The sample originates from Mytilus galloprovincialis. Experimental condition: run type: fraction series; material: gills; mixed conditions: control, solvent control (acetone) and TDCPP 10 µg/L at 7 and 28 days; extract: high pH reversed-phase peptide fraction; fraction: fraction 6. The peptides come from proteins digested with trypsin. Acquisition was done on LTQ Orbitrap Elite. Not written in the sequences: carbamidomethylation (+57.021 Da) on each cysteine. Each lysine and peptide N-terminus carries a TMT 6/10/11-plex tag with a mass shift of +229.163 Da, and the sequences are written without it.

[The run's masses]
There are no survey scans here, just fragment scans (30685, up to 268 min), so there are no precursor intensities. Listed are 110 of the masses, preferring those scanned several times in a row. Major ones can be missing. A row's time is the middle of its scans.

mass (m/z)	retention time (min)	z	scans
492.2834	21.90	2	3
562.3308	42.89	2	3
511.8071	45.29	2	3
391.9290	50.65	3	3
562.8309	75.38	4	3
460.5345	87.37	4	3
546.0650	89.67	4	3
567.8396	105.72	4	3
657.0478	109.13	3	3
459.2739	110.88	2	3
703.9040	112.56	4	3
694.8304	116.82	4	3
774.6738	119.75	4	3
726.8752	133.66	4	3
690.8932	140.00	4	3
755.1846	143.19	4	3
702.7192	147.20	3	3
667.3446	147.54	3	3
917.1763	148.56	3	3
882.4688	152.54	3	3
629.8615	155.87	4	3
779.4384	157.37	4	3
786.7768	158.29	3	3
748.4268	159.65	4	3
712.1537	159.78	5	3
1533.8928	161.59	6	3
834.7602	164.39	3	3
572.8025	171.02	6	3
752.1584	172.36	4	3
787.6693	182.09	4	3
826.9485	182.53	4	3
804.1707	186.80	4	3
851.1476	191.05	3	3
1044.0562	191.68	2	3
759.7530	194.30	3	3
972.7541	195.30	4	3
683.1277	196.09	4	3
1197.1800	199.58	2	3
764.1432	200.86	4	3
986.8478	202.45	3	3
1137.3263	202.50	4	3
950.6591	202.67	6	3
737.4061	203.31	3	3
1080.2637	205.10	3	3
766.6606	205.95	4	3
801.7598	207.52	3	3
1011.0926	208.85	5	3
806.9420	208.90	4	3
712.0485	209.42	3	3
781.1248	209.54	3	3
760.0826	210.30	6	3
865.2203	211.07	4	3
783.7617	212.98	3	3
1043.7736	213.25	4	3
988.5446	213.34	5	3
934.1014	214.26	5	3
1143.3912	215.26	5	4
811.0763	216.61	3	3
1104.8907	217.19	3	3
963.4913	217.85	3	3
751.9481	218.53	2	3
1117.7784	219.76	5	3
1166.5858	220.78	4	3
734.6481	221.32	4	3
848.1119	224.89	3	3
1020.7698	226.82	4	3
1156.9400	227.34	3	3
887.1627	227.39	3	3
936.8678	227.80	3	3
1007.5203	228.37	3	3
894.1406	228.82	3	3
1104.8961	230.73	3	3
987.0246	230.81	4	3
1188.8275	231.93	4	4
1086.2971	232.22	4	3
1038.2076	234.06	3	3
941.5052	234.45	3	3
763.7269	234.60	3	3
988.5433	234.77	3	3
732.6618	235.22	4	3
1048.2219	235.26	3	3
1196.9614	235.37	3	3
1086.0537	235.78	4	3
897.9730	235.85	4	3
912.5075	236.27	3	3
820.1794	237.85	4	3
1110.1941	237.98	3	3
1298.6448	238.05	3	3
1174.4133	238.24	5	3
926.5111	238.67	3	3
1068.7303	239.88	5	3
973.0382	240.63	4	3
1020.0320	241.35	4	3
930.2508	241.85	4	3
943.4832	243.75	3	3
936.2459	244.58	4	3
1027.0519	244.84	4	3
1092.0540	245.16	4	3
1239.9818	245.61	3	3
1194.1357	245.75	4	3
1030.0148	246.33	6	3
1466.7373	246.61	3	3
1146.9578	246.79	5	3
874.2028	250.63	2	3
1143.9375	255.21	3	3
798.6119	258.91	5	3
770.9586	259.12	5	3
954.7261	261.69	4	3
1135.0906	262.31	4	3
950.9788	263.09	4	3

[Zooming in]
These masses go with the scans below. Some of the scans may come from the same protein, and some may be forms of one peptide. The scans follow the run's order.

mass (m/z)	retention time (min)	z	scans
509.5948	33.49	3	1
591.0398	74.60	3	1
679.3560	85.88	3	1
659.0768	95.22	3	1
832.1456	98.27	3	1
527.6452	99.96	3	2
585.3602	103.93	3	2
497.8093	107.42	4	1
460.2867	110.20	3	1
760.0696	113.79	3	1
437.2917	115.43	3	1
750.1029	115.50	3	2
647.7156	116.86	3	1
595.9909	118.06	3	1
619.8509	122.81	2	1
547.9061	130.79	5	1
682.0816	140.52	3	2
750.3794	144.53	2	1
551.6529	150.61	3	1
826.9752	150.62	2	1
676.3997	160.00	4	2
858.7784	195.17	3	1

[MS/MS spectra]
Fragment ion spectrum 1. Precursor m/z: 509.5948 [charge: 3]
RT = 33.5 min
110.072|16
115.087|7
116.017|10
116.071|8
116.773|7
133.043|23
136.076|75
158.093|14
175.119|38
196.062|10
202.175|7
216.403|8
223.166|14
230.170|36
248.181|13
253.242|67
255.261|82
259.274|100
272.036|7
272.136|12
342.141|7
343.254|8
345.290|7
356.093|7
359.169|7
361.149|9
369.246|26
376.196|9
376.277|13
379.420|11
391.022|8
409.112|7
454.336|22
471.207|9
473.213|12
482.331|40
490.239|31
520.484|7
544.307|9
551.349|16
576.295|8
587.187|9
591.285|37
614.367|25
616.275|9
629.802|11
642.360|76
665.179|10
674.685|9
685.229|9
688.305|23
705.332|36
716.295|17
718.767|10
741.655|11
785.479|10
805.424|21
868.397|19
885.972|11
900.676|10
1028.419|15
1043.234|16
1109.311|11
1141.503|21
Fragment annotation:
  175.119 y1 +R
  376.196 y3 +SN
  490.239 y4 +N
  591.285 y5 +T
  705.332 y6 +N
  868.397 y7 +Y
  1028.419 y8 +C
  1141.503 y9 +L
  576.295 b7^2
  158.093 y1-NH3
  272.136 y2-NH3
  359.169 y3-NH3
  473.213 y4-NH3
  688.305 y6-NH3
  482.331 b2-NH3
  642.360 b3-NH3
  805.424 b4-NH3
  133.043 C(cam) immonium
  136.076 Y immonium
  230.170 tag ion
Candidate peptides:
#1 RLCYNTNSNR, very high
From: Large ribosomal subunit protein eL34 (MGAL_10B086168, A0A8B6DFH3)

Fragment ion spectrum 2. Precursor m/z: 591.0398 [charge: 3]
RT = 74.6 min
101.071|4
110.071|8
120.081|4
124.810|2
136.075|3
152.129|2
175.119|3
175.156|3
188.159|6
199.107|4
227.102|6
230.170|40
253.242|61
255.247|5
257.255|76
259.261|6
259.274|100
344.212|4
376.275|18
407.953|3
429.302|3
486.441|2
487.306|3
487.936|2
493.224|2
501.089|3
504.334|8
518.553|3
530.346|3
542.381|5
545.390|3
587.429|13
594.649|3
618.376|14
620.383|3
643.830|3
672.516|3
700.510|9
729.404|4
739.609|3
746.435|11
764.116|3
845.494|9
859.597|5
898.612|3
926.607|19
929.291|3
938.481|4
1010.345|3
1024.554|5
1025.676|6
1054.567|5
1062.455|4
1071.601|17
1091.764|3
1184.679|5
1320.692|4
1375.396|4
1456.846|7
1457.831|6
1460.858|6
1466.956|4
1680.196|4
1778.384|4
Fragment annotation:
  376.275 y1 +K
  504.334 y2 +Q
  618.376 y3 +N
  746.435 y4 +Q
  1071.601 y7 +PEV
  1184.679 y8 +L
  587.429 b1 +K
  700.510 b2 +L
  926.607 b4 +PE
  1025.676 b5 +V
  487.306 y2-NH3
  729.404 y4-NH3
  1054.567 y7-NH3
  672.516 a2
  898.612 a4
  101.071 Q immonium
  230.170 tag ion
Candidate peptides:
#1 KLPEVQNQK, very high
From: ALMS motif domain-containing protein (MGAL_10B066183, A0A8B6FYH3)

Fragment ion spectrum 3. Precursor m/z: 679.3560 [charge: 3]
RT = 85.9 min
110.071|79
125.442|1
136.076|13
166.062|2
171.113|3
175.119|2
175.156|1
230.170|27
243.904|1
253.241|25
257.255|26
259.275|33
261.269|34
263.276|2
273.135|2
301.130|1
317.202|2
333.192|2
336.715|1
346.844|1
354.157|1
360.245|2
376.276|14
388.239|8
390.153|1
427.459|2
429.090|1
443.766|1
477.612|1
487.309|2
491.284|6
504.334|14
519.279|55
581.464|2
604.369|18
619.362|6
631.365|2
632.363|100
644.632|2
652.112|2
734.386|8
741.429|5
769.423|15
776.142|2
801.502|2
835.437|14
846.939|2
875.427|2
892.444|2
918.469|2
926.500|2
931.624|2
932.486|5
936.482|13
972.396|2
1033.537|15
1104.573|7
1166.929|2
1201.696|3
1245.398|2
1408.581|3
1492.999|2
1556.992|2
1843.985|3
Fragment annotation:
  376.276 y1 +K
  504.334 y2 +Q
  619.362 y3 +D
  734.386 y4 +D
  835.437 y5 +T
  936.482 y6 +T
  1033.537 y7 +P
  1104.573 y8 +A
  317.202 b1 +S
  388.239 b2 +A
  519.279 b3 +M
  632.363 b4 +I
  769.423 b5 +H
  932.486 b6 +Y
  487.309 y2-NH3
  918.469 y6-H2O
  360.245 a2
  491.284 a3
  604.369 a4
  741.429 a5
  273.135 internal HY-CO
  301.130 internal HY
  110.071 H immonium
  136.076 Y immonium
  230.170 tag ion
Candidate peptides:
#1 SAMIHYAPTTDDQK, very high
From: Uncharacterized protein (MGAL_10B088817, A0A8B6HEA1)

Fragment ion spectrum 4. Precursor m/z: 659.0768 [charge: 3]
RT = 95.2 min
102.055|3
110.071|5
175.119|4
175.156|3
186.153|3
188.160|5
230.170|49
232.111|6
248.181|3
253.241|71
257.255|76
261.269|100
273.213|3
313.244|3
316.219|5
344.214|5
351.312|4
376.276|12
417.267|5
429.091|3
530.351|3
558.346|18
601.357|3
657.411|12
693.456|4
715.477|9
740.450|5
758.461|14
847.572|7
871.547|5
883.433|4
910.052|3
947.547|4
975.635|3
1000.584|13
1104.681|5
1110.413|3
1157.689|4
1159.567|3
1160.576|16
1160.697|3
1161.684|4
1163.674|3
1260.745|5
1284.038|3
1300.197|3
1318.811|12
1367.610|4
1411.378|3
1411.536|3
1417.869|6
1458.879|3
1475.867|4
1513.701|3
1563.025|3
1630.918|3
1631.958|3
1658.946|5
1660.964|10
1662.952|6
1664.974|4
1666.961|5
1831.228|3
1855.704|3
Fragment annotation:
  376.276 y1 +K
  847.572 y3 +NK
  975.635 y4 +Q
  1104.681 y5 +E
  1318.811 y7 +TL
  1417.869 y8 +V
  344.214 b1 +N
  558.346 b3 +TI
  657.411 b4 +V
  758.461 b5 +T
  871.547 b6 +L
  1000.584 b7 +E
  740.450 b5-H2O
  316.219 a1
  417.267 a2
  530.351 a3
  102.055 E immonium
  230.170 tag ion
Candidate peptides:
#1 NTIVTLEQNKK, very high
From: Enoyl-CoA delta isomerase 1, mitochondrial (MGAL_10B027626, A0A8B6DKX6)

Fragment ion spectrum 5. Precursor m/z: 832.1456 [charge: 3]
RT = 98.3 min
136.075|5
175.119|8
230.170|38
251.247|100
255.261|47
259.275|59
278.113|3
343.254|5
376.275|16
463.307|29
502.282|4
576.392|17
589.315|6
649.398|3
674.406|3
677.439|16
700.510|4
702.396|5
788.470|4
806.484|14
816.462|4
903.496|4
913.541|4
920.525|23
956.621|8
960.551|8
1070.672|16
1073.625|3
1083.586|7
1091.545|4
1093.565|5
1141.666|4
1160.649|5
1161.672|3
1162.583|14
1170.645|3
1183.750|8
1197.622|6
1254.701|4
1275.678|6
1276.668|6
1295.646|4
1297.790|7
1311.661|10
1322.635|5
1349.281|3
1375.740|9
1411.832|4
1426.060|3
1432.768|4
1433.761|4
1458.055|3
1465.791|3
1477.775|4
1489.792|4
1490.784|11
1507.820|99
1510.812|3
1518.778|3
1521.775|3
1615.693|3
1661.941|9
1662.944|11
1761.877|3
Fragment annotation:
  376.275 y1 +K
  463.307 y2 +S
  576.392 y3 +I
  677.439 y4 +T
  806.484 y5 +E
  920.525 y6 +N
  1083.586 y7 +Y
  1197.622 y8 +N
  1311.661 y9 +N
  343.254 b1 +L
  700.510 b2 +K
  956.621 b4 +QQ
  1070.672 b5 +N
  1183.750 b6 +I
  1297.790 b7 +N
  649.398 b7^2
  1411.832 b8 +N
  788.470 y5-H2O
  903.496 y6-NH3
  1521.775 y11-NH3
  136.075 Y immonium
  230.170 tag ion
Candidate peptides:
#1 LKQQNINNYNETISK, very high
From: SH3 domain-containing protein (MGAL_10B073607, A0A8B6HA24)

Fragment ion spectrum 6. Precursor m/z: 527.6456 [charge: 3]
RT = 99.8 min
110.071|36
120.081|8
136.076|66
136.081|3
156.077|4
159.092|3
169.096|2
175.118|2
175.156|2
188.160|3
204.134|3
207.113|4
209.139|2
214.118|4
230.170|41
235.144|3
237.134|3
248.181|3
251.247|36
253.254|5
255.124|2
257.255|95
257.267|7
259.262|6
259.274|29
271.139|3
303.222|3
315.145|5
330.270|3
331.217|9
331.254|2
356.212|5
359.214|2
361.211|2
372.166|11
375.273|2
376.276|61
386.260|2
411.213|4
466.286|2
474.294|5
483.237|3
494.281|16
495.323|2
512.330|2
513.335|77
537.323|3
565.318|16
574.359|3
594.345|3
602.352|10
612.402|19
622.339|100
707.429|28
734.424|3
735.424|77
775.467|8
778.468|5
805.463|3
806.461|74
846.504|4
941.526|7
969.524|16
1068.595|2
Fragment annotation:
  376.276 y1 +K
  513.335 y2 +H
  612.402 y3 +V
  775.467 y4 +Y
  846.504 y5 +A
  331.217 b1 +T
  494.281 b2 +Y
  565.318 b3 +A
  622.339 b4 +G
  735.424 b5 +L
  806.461 b6 +A
  969.524 b7 +Y
  1068.595 b8 +V
  495.323 y2-H2O
  303.222 a1
  466.286 a2
  537.323 a3
  594.345 a4
  707.429 a5
  778.468 a6
  941.526 a7
  209.139 internal VH-CO
  237.134 internal VH
  110.071 H immonium
  136.076 Y immonium
  230.170 tag ion
Candidate peptides:
#1 TYAGLAYVHK, moderate

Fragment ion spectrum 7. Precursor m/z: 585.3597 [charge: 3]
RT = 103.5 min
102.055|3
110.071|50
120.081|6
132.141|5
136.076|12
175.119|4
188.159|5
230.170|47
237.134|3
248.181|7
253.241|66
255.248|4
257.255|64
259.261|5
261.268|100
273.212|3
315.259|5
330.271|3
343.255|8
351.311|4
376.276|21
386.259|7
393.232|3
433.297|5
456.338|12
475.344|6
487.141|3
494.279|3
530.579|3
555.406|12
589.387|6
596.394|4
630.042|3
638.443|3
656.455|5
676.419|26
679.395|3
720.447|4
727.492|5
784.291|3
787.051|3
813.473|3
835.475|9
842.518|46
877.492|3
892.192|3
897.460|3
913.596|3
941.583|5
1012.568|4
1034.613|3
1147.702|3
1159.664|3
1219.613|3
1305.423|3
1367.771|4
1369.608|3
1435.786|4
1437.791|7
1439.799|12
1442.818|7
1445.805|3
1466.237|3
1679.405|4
Fragment annotation:
  376.276 y1 +K
  475.344 y2 +V
  589.387 y3 +N
  676.419 y4 +S
  813.473 y5 +H
  343.255 b1 +L
  456.338 b2 +L
  555.406 b3 +V
  656.455 b4 +T
  727.492 b5 +A
  842.518 b6 +D
  941.583 b7 +V
  638.443 b4-H2O
  315.259 a1
  913.596 a7
  110.071 H immonium
  230.170 tag ion
Candidate peptides:
#1 LLVTADVHSNVK, very high
From: SH3 and multiple ankyrin repeat domains protein (MGAL_10B001970, A0A8B6EQ10)

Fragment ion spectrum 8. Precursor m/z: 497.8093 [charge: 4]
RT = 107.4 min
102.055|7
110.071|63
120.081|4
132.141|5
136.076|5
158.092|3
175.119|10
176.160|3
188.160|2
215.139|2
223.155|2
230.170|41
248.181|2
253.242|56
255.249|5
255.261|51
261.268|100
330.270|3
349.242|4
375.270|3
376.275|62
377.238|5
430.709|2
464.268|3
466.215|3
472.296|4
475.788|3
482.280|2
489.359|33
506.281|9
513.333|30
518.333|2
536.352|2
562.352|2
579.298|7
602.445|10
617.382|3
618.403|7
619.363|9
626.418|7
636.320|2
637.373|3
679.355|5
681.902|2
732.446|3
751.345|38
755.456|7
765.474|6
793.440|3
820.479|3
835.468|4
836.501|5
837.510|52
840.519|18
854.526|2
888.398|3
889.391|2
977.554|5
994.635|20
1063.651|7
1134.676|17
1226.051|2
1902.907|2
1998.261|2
Fragment annotation:
  376.275 y1 +K
  513.333 y2 +H
  626.418 y3 +L
  755.456 y4 +E
  854.526 y5 +V
  475.788 b4^2
  1063.651 b5 +L
  617.382 b7^2 +AV
  681.902 b8^2 +E
  102.055 E immonium
  110.071 H immonium
  136.076 Y immonium
  230.170 tag ion
Candidate peptides:
#1 AKEYLAVELHK, very high
From: A-kinase anchor protein 9 (MGAL_10B047318, A0A8B6F8E0)

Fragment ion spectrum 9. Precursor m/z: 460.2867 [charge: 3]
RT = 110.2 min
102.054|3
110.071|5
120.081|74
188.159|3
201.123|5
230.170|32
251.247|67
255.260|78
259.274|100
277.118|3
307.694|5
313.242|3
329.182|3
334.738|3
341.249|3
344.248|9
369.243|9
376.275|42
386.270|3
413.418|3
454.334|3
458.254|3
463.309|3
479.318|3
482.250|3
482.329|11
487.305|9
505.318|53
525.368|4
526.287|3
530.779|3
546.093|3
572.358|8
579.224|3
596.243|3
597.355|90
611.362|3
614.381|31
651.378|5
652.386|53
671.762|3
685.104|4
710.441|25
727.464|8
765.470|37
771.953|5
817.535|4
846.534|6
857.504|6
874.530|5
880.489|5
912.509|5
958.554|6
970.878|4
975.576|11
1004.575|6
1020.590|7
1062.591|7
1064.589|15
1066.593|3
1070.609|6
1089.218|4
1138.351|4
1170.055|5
Fragment annotation:
  376.275 y1 +K
  505.318 y2 +E
  652.386 y3 +F
  765.470 y4 +I
  880.489 y5 +D
  386.270 b1 +R
  614.381 b3 +ID
  307.694 b3^2
  727.464 b4 +I
  874.530 b5 +F
  487.305 y2-H2O
  975.576 y6-H2O
  482.329 b2-NH3
  597.355 b3-NH3
  710.441 b4-NH3
  857.504 b5-NH3
  846.534 a5
  277.118 internal FE
  102.054 E immonium
  120.081 F immonium
  230.170 tag ion
Candidate peptides:
#1 RIDIFEK, very high
From: 26S proteasome regulatory subunit N2 (MGAL_10B036886, A0A8B6FQD5)

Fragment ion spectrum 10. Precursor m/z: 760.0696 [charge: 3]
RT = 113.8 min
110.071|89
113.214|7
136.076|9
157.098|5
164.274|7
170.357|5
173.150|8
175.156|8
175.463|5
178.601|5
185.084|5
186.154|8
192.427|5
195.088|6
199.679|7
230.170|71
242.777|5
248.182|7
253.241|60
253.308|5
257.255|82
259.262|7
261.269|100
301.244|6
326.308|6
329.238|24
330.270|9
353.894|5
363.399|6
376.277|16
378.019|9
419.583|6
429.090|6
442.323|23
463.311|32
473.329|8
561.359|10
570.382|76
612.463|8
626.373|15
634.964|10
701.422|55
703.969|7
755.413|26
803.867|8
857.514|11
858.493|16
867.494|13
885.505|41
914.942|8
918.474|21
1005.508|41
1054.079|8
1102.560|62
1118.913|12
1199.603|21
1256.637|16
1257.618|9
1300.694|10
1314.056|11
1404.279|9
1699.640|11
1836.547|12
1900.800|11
Fragment annotation:
  376.277 y1 +K
  463.311 y2 +S
  626.373 y3 +Y
  755.413 y4 +E
  918.474 y5 +Y
  1005.508 y6 +S
  1102.560 y7 +P
  1199.603 y8 +P
  1256.637 y9 +G
  329.238 b1 +V
  442.323 b2 +I
  570.382 b3 +Q
  701.422 b4 +M
  885.505 b6 +PS
  867.494 b6-H2O
  301.244 a1
  857.514 a6
  195.088 internal HG
  110.071 H immonium
  136.076 Y immonium
  230.170 tag ion
Candidate peptides:
#1 VIQMPSHGPPSYEYSK, very high
From: Uncharacterized protein (MGAL_10B019303, A0A8B6C9C6)

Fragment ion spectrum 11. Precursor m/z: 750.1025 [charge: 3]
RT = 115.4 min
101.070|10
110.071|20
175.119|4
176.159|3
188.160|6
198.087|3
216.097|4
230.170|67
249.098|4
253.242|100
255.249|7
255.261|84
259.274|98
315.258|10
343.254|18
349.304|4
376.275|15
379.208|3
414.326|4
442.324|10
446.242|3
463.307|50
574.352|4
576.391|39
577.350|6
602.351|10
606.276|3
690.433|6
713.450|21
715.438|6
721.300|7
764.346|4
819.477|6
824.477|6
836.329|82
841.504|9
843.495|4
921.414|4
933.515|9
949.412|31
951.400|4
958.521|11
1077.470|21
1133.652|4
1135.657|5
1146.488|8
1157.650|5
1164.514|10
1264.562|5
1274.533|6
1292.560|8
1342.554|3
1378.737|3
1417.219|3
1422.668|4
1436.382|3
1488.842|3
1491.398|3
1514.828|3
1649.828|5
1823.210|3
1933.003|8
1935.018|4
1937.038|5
Fragment annotation:
  376.275 y1 +K
  463.307 y2 +S
  577.350 y3 +N
  690.433 y4 +L
  819.477 y5 +E
  933.515 y6 +N
  343.254 b1 +L
  442.324 b2 +V
  602.351 b3 +C
  715.438 b4 +L
  843.495 b5 +Q
  958.521 b6 +D
  315.258 a1
  414.326 a2
  574.352 a3
  101.070 Q immonium
  230.170 tag ion
Candidate peptides:
#1 LVCLQDKNELNSK, very high
From: Uncharacterized protein (MGAL_10B070553, A0A8B6DFZ1)
Probable second peptide in the scan: SECDDLQSQLQHISK (3+, m/z 749.39): b2 446.242, y3 576.391, b3 606.276, y4 713.450, b4 721.300, b5 836.329, y5 841.504, b6 949.412, b7 1077.470, b9 1292.560

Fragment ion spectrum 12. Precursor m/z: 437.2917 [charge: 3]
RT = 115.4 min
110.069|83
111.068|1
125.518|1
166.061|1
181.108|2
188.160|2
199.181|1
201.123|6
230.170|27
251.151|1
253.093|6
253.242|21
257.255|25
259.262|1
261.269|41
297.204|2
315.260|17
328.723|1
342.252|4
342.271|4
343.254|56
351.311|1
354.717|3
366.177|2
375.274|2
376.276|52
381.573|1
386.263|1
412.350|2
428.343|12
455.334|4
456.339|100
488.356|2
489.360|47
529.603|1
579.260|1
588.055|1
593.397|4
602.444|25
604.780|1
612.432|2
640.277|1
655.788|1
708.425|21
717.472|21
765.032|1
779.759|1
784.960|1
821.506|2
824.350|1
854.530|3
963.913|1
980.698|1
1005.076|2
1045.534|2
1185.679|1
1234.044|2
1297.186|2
Fragment annotation:
  376.276 y1 +K
  489.360 y2 +I
  602.444 y3 +L
  717.472 y4 +D
  854.530 y5 +H
  343.254 b1 +I
  456.339 b2 +I
  593.397 b3 +H
  297.204 b3^2
  708.425 b4 +D
  354.717 b4^2
  821.506 b5 +L
  315.260 a1
  428.343 a2
  251.151 internal IH
  253.093 internal HD
  366.177 internal IHD
  110.069 H immonium
  230.170 tag ion
Candidate peptides:
#1 IIHDLIK, high
From: Cyclic nucleotide-binding domain-containing protein (MGAL_10B003172, A0A8B6H511)

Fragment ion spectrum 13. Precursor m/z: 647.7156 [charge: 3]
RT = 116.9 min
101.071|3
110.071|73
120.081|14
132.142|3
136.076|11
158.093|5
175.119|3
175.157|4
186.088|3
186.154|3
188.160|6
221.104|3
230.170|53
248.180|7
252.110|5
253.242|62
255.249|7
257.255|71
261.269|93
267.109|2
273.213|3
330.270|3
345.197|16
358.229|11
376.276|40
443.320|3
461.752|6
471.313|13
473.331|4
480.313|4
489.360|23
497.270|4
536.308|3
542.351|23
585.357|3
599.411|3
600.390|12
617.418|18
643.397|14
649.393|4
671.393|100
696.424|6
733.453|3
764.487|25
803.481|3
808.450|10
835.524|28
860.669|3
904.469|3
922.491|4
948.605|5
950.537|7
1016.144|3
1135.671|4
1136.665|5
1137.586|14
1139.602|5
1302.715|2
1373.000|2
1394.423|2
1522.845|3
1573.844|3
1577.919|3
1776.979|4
Fragment annotation:
  376.276 y1 +K
  489.360 y2 +I
  617.418 y3 +Q
  764.487 y4 +F
  835.524 y5 +A
  948.605 y6 +L
  358.229 b1 +Q
  471.313 b2 +I
  542.351 b3 +A
  671.393 b4 +E
  808.450 b5 +H
  922.491 b6 +N
  461.752 b6^2
  497.270 b7^2 +A
  599.411 y3-H2O
  600.390 y3-NH3
  443.320 a2
  643.397 a4
  158.093 internal NA-CO
  186.088 internal NA
  252.110 internal HN
  267.109 internal EH
  101.071 Q immonium
  110.071 H immonium
  120.081 F immonium
  230.170 tag ion
Candidate peptides:
#1 QIAEHNALAFQIK, very high
From: Nesprin-1 (MGAL_10B084131, A0A8B6BKF2)

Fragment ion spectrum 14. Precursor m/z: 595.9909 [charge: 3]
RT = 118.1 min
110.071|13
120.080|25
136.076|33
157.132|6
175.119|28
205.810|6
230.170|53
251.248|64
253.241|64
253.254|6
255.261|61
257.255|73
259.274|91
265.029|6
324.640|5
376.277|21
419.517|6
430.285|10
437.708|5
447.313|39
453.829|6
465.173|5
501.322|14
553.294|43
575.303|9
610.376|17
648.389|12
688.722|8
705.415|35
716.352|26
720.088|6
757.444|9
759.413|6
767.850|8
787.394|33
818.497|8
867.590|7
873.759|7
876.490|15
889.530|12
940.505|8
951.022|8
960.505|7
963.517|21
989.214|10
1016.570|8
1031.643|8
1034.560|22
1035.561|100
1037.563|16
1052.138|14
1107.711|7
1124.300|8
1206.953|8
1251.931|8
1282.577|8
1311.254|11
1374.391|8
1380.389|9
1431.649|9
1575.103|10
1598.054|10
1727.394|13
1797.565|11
Fragment annotation:
  376.277 y1 +K
  447.313 y2 +A
  610.376 y3 +Y
  757.444 y4 +F
  553.294 b3 +HAD
  716.352 b4 +Y
  787.394 b5 +A
  430.285 y2-NH3
  110.071 H immonium
  120.080 F immonium
  136.076 Y immonium
  230.170 tag ion
Candidate peptides:
#1 HADYALEFYAK, very high
From: UspA domain-containing protein (MGAL_10B076324, A0A8B6H6V5)

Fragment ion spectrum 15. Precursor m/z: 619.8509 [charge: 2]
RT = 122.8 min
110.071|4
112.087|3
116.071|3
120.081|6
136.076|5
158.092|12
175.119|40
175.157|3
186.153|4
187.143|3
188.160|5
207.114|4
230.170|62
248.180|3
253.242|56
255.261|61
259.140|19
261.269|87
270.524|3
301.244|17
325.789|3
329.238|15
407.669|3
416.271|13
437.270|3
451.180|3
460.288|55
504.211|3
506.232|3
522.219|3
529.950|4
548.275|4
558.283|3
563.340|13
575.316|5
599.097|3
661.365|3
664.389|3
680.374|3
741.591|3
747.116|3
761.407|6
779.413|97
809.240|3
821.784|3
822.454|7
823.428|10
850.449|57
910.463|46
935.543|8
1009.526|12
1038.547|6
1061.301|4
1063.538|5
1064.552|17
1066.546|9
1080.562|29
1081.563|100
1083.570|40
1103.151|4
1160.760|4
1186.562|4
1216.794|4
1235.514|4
Fragment annotation:
  175.119 y1 +R
  460.288 y4 +ALT
  575.316 y5 +D
  823.428 y7 +FT
  910.463 y8 +S
  329.238 b1 +V
  416.271 b2 +S
  563.340 b3 +F
  664.389 b4 +T
  779.413 b5 +D
  850.449 b6 +A
  158.092 y1-NH3
  259.140 y2-NH3
  558.283 y5-NH3
  761.407 b5-H2O
  301.244 a1
  822.454 a6
  451.180 internal SFTD
  112.087 R-NH3 immonium
  120.081 F immonium
  230.170 tag ion
Candidate peptides:
#1 VSFTDALTR, very high
From: SH3 domain-containing protein (MGAL_10B073607, A0A8B6HA24)

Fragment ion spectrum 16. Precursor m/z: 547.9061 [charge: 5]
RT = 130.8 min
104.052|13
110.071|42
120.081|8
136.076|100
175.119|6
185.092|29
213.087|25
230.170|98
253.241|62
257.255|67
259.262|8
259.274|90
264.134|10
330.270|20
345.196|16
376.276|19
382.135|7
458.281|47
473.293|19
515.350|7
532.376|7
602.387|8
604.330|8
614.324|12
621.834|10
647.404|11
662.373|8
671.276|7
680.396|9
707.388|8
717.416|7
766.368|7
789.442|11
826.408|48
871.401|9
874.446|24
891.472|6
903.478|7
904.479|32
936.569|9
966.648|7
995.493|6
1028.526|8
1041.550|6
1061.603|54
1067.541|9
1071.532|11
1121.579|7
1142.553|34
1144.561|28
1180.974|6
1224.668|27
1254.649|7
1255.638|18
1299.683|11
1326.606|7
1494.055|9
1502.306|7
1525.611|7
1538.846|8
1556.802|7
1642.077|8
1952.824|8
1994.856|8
Fragment annotation:
  376.276 y1 +K
  532.376 y2 +R
  647.404 y3 +D
  891.472 y5 +ED
  1028.526 y6 +H
  621.834 y8^2 +TL
  1299.683 y9 +G
  345.196 b1 +D
  458.281 b2 +L
  1061.603 b5 +MKD
  1224.668 b6 +Y
  662.373 b7^2 +V
  515.350 y2-NH3
  874.446 y5-NH3
  604.330 b6-NH3^2
  789.442 b10-NH3^2
  382.135 internal HED
  602.387 internal LMK
  717.416 internal LMKD
  104.052 M immonium
  110.071 H immonium
  136.076 Y immonium
  230.170 tag ion
Candidate peptides:
#1 DLMKDYVIGTLHEDDRK, very high
From: Cytochrome b5 (MGAL_10B048882, A0A8B6BJ68)

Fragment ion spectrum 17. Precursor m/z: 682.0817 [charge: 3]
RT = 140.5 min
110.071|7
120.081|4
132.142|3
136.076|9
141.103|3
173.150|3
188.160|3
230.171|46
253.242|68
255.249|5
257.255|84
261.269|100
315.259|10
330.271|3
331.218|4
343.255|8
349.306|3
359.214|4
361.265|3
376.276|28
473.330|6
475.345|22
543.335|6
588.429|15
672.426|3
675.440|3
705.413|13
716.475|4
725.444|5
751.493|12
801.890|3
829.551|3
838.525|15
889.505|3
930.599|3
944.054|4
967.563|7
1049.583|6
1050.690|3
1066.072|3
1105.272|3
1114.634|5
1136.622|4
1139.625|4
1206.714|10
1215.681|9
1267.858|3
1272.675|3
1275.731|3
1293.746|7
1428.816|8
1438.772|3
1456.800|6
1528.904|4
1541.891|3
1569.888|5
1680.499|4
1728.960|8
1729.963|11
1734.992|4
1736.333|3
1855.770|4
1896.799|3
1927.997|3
Fragment annotation:
  376.276 y1 +K
  475.345 y2 +V
  588.429 y3 +I
  751.493 y4 +Y
  838.525 y5 +S
  967.563 y6 +E
  1114.634 y7 +F
  1215.681 y8 +T
  359.214 b1 +E
  716.475 b2 +K
  829.551 b3 +L
  930.599 b4 +T
  1206.714 b6 +FE
  1293.746 b7 +S
  1456.800 b8 +Y
  1569.888 b9 +I
  1275.731 b7-H2O
  331.218 a1
  1428.816 a8
  1541.891 a9
  120.081 F immonium
  136.076 Y immonium
  230.171 tag ion
Candidate peptides:
#1 EKLTFESYIVK, very high
From: Cyclic nucleotide-binding domain-containing protein (MGAL_10B003172, A0A8B6H511)

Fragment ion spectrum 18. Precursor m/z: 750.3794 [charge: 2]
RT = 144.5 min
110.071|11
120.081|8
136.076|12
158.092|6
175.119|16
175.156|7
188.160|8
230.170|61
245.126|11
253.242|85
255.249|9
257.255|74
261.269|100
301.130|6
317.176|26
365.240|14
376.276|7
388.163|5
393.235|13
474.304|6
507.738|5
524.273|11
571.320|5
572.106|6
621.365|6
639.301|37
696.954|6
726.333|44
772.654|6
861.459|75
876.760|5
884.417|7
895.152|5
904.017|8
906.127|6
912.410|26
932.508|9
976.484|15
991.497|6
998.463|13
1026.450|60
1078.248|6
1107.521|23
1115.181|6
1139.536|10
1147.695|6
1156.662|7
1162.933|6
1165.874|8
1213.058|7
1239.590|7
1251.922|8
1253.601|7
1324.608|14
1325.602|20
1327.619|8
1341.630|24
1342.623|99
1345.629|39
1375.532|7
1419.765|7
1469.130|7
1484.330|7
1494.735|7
Fragment annotation:
  175.119 y1 +R
  474.304 y4 +LVS
  861.459 y7 +SWN
  976.484 y8 +D
  1107.521 y9 +M
  393.235 b1 +Y
  524.273 b2 +M
  639.301 b3 +D
  726.333 b4 +S
  912.410 b5 +W
  1026.450 b6 +N
  1139.536 b7 +L
  158.092 y1-NH3
  245.126 y2-NH3
  571.320 y5-NH3
  365.240 a1
  884.417 a5
  998.463 a6
  388.163 internal SWN
  136.076 Y immonium
  230.170 tag ion
Candidate peptides:
#1 YMDSWNLVSR, very high
From: Mitochondrial import inner membrane translocase subunit (MGAL_10B008622, A0A8B6FGV3)

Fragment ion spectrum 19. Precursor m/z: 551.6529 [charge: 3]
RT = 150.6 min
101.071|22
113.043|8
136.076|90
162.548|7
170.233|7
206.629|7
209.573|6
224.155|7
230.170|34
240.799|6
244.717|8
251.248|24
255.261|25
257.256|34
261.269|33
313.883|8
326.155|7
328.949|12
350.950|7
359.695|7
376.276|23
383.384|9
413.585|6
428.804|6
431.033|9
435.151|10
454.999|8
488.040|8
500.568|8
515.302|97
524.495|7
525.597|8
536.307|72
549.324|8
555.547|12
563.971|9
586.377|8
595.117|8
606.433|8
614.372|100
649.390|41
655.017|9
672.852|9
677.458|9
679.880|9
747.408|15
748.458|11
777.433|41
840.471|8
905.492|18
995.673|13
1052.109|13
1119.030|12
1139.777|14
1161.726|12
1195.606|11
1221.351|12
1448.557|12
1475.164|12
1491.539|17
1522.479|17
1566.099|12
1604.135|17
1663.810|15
Fragment annotation:
  376.276 y1 +K
  536.307 y2 +C
  649.390 y3 +L
  748.458 y4 +V
  515.302 b3 +AVD
  614.372 b4 +V
  777.433 b5 +Y
  905.492 b6 +Q
  586.377 a4
  101.071 Q immonium
  136.076 Y immonium
  230.170 tag ion
Candidate peptides:
#1 AVDVYQVLCK, very high
From: glycerophosphocholine cholinephosphodiesterase (MGAL_10B033497, A0A8B6FLB8)

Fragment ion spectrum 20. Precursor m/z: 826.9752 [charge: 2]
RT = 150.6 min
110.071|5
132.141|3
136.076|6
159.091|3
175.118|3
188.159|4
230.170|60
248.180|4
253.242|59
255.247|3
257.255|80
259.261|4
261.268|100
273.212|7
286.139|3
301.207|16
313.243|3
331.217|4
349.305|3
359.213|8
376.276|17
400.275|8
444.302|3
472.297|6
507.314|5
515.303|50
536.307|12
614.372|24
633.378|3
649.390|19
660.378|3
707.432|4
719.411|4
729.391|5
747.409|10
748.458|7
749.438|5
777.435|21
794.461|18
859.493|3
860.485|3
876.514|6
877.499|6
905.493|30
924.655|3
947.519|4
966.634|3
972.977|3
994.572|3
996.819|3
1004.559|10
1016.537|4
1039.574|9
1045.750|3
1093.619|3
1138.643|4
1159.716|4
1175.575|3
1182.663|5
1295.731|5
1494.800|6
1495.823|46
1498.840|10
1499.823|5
The same neutral mass as scan 19, in a different charge state and at about the same time. Recurring here: that scan's b3, b4, b5, b6, y1, y2, y3 and y4.
Fragment annotation:
  376.276 y1 +K
  536.307 y2 +C
  649.390 y3 +L
  748.458 y4 +V
  876.514 y5 +Q
  1039.574 y6 +Y
  1138.643 y7 +V
  301.207 b1 +A
  400.275 b2 +V
  515.303 b3 +D
  614.372 b4 +V
  777.435 b5 +Y
  905.493 b6 +Q
  1004.559 b7 +V
  859.493 y5-NH3
  273.212 a1
  749.438 a5
  877.499 a6
  136.076 Y immonium
  230.170 tag ion
Candidate peptides:
#1 AVDVYQVLCK, very high
From: glycerophosphocholine cholinephosphodiesterase (MGAL_10B033497, A0A8B6FLB8)

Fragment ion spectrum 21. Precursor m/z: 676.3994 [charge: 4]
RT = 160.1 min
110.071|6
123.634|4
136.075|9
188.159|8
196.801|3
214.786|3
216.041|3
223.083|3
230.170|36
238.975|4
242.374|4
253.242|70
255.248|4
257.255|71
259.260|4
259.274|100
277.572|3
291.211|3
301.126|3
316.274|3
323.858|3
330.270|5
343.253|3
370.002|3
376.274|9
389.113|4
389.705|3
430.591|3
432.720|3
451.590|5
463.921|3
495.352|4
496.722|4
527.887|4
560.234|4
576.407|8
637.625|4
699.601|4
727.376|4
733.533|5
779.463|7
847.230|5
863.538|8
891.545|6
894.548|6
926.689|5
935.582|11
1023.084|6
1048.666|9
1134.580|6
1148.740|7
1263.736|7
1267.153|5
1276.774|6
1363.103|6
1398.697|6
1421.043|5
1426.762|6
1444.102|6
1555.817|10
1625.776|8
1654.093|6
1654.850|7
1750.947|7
Fragment annotation:
  376.274 y1 +K
  733.533 y2 +K
  935.582 y4 +SD
  1048.666 y5 +L
  1276.774 y7 +EV
  863.538 b3 +FKE
  1263.736 b7
  1426.762 b8 +Y
  1555.817 b9 +E
  1750.947 b11-NH3
  136.075 Y immonium
  230.170 tag ion
Candidate peptides:
#1 FKEISEAYEVLSDKK, high
From: DnaJ homolog subfamily B member 6 (MGAL_10B043089, A0A8B6E247)

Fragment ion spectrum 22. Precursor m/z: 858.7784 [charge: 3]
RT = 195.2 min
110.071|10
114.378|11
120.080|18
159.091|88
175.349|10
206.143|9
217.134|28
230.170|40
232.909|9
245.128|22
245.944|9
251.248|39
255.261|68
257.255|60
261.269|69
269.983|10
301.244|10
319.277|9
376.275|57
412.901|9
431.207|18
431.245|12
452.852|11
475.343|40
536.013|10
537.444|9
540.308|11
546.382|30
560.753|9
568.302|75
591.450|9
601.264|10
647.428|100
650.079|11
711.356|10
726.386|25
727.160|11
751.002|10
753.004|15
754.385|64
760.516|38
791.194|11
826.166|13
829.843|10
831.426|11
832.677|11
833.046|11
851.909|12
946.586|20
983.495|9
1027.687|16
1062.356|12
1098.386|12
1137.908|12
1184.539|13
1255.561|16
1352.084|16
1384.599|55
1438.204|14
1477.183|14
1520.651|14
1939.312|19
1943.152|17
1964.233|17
Fragment annotation:
  376.275 y1 +K
  475.343 y2 +V
  546.382 y3 +A
  647.428 y4 +T
  760.516 y5 +I
  946.586 y6 +W
  431.245 b2 +NS
  568.302 b3 +H
  754.385 b4 +W
  1184.539 b7 +WED
  1255.561 b8 +A
  1384.599 b9 +E
  540.308 a3
  726.386 a4
  217.134 internal PF-CO
  245.128 internal PF
  431.207 internal PFW
  110.071 H immonium
  120.080 F immonium
  159.091 W immonium
  230.170 tag ion
Candidate peptides:
#1 NSHWWEDAEPFWITAVK, very high
From: glycerophosphocholine cholinephosphodiesterase (MGAL_10B033497, A0A8B6FLB8)

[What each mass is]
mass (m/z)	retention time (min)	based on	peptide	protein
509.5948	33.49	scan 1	RLCYNTNSNR	Large ribosomal subunit protein eL34 (A0A8B6DFH3)
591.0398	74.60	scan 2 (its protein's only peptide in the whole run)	KLPEVQNQK	ALMS motif domain-containing protein (A0A8B6FYH3) (rests on one peptide)
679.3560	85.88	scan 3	SAMIHYAPTTDDQK	Uncharacterized protein (A0A8B6HEA1)
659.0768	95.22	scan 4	NTIVTLEQNKK	Enoyl-CoA delta isomerase 1, mitochondrial (A0A8B6DKX6)
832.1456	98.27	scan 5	LKQQNINNYNETISK	SH3 domain-containing protein (A0A8B6HA24)
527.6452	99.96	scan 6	TYAGLAYVHK (uncertain)	-
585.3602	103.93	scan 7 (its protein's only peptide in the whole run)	LLVTADVHSNVK	SH3 and multiple ankyrin repeat domains protein (A0A8B6EQ10) (rests on one peptide)
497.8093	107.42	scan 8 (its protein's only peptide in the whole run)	AKEYLAVELHK	A-kinase anchor protein 9 (A0A8B6F8E0) (rests on one peptide)
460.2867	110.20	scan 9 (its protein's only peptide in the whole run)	RIDIFEK	26S proteasome regulatory subunit N2 (A0A8B6FQD5) (rests on one peptide)
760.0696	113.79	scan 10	VIQMPSHGPPSYEYSK	Uncharacterized protein (A0A8B6C9C6)
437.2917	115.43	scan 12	IIHDLIK	Cyclic nucleotide-binding domain-containing protein (A0A8B6H511)
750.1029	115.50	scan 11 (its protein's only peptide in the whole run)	LVCLQDKNELNSK	Uncharacterized protein (A0A8B6DFZ1) (rests on one peptide)
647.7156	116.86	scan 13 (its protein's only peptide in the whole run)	QIAEHNALAFQIK	Nesprin-1 (A0A8B6BKF2) (rests on one peptide)
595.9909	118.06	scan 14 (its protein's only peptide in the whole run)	HADYALEFYAK	UspA domain-containing protein (A0A8B6H6V5) (rests on one peptide)
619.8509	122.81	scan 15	VSFTDALTR	SH3 domain-containing protein (A0A8B6HA24)
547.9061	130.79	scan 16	DLMKDYVIGTLHEDDRK	Cytochrome b5 (A0A8B6BJ68)
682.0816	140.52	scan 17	EKLTFESYIVK	Cyclic nucleotide-binding domain-containing protein (A0A8B6H511)
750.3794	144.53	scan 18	YMDSWNLVSR	Mitochondrial import inner membrane translocase subunit (A0A8B6FGV3)
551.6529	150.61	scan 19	AVDVYQVLCK	glycerophosphocholine cholinephosphodiesterase (A0A8B6FLB8)
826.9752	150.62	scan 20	AVDVYQVLCK	glycerophosphocholine cholinephosphodiesterase (A0A8B6FLB8)
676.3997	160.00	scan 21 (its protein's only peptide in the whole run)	FKEISEAYEVLSDKK	DnaJ homolog subfamily B member 6 (A0A8B6E247) (rests on one peptide)
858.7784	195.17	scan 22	NSHWWEDAEPFWITAVK	glycerophosphocholine cholinephosphodiesterase (A0A8B6FLB8)

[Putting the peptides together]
- Scans 5 and 15: 2 peptides of SH3 domain-containing protein (MGAL_10B073607, A0A8B6HA24). These scans cover residues 112-126 and 829-837 of its 916 residues.
- Scans 12 and 17: 2 peptides of Cyclic nucleotide-binding domain-containing protein (MGAL_10B003172, A0A8B6H511). These scans cover residues 83-89 and 250-260 of its 457 residues.
- Scans 19, 20 and 22: 2 peptides of glycerophosphocholine cholinephosphodiesterase (MGAL_10B033497, A0A8B6FLB8). These scans cover residues 25-41 and 289-298 of its 319 residues.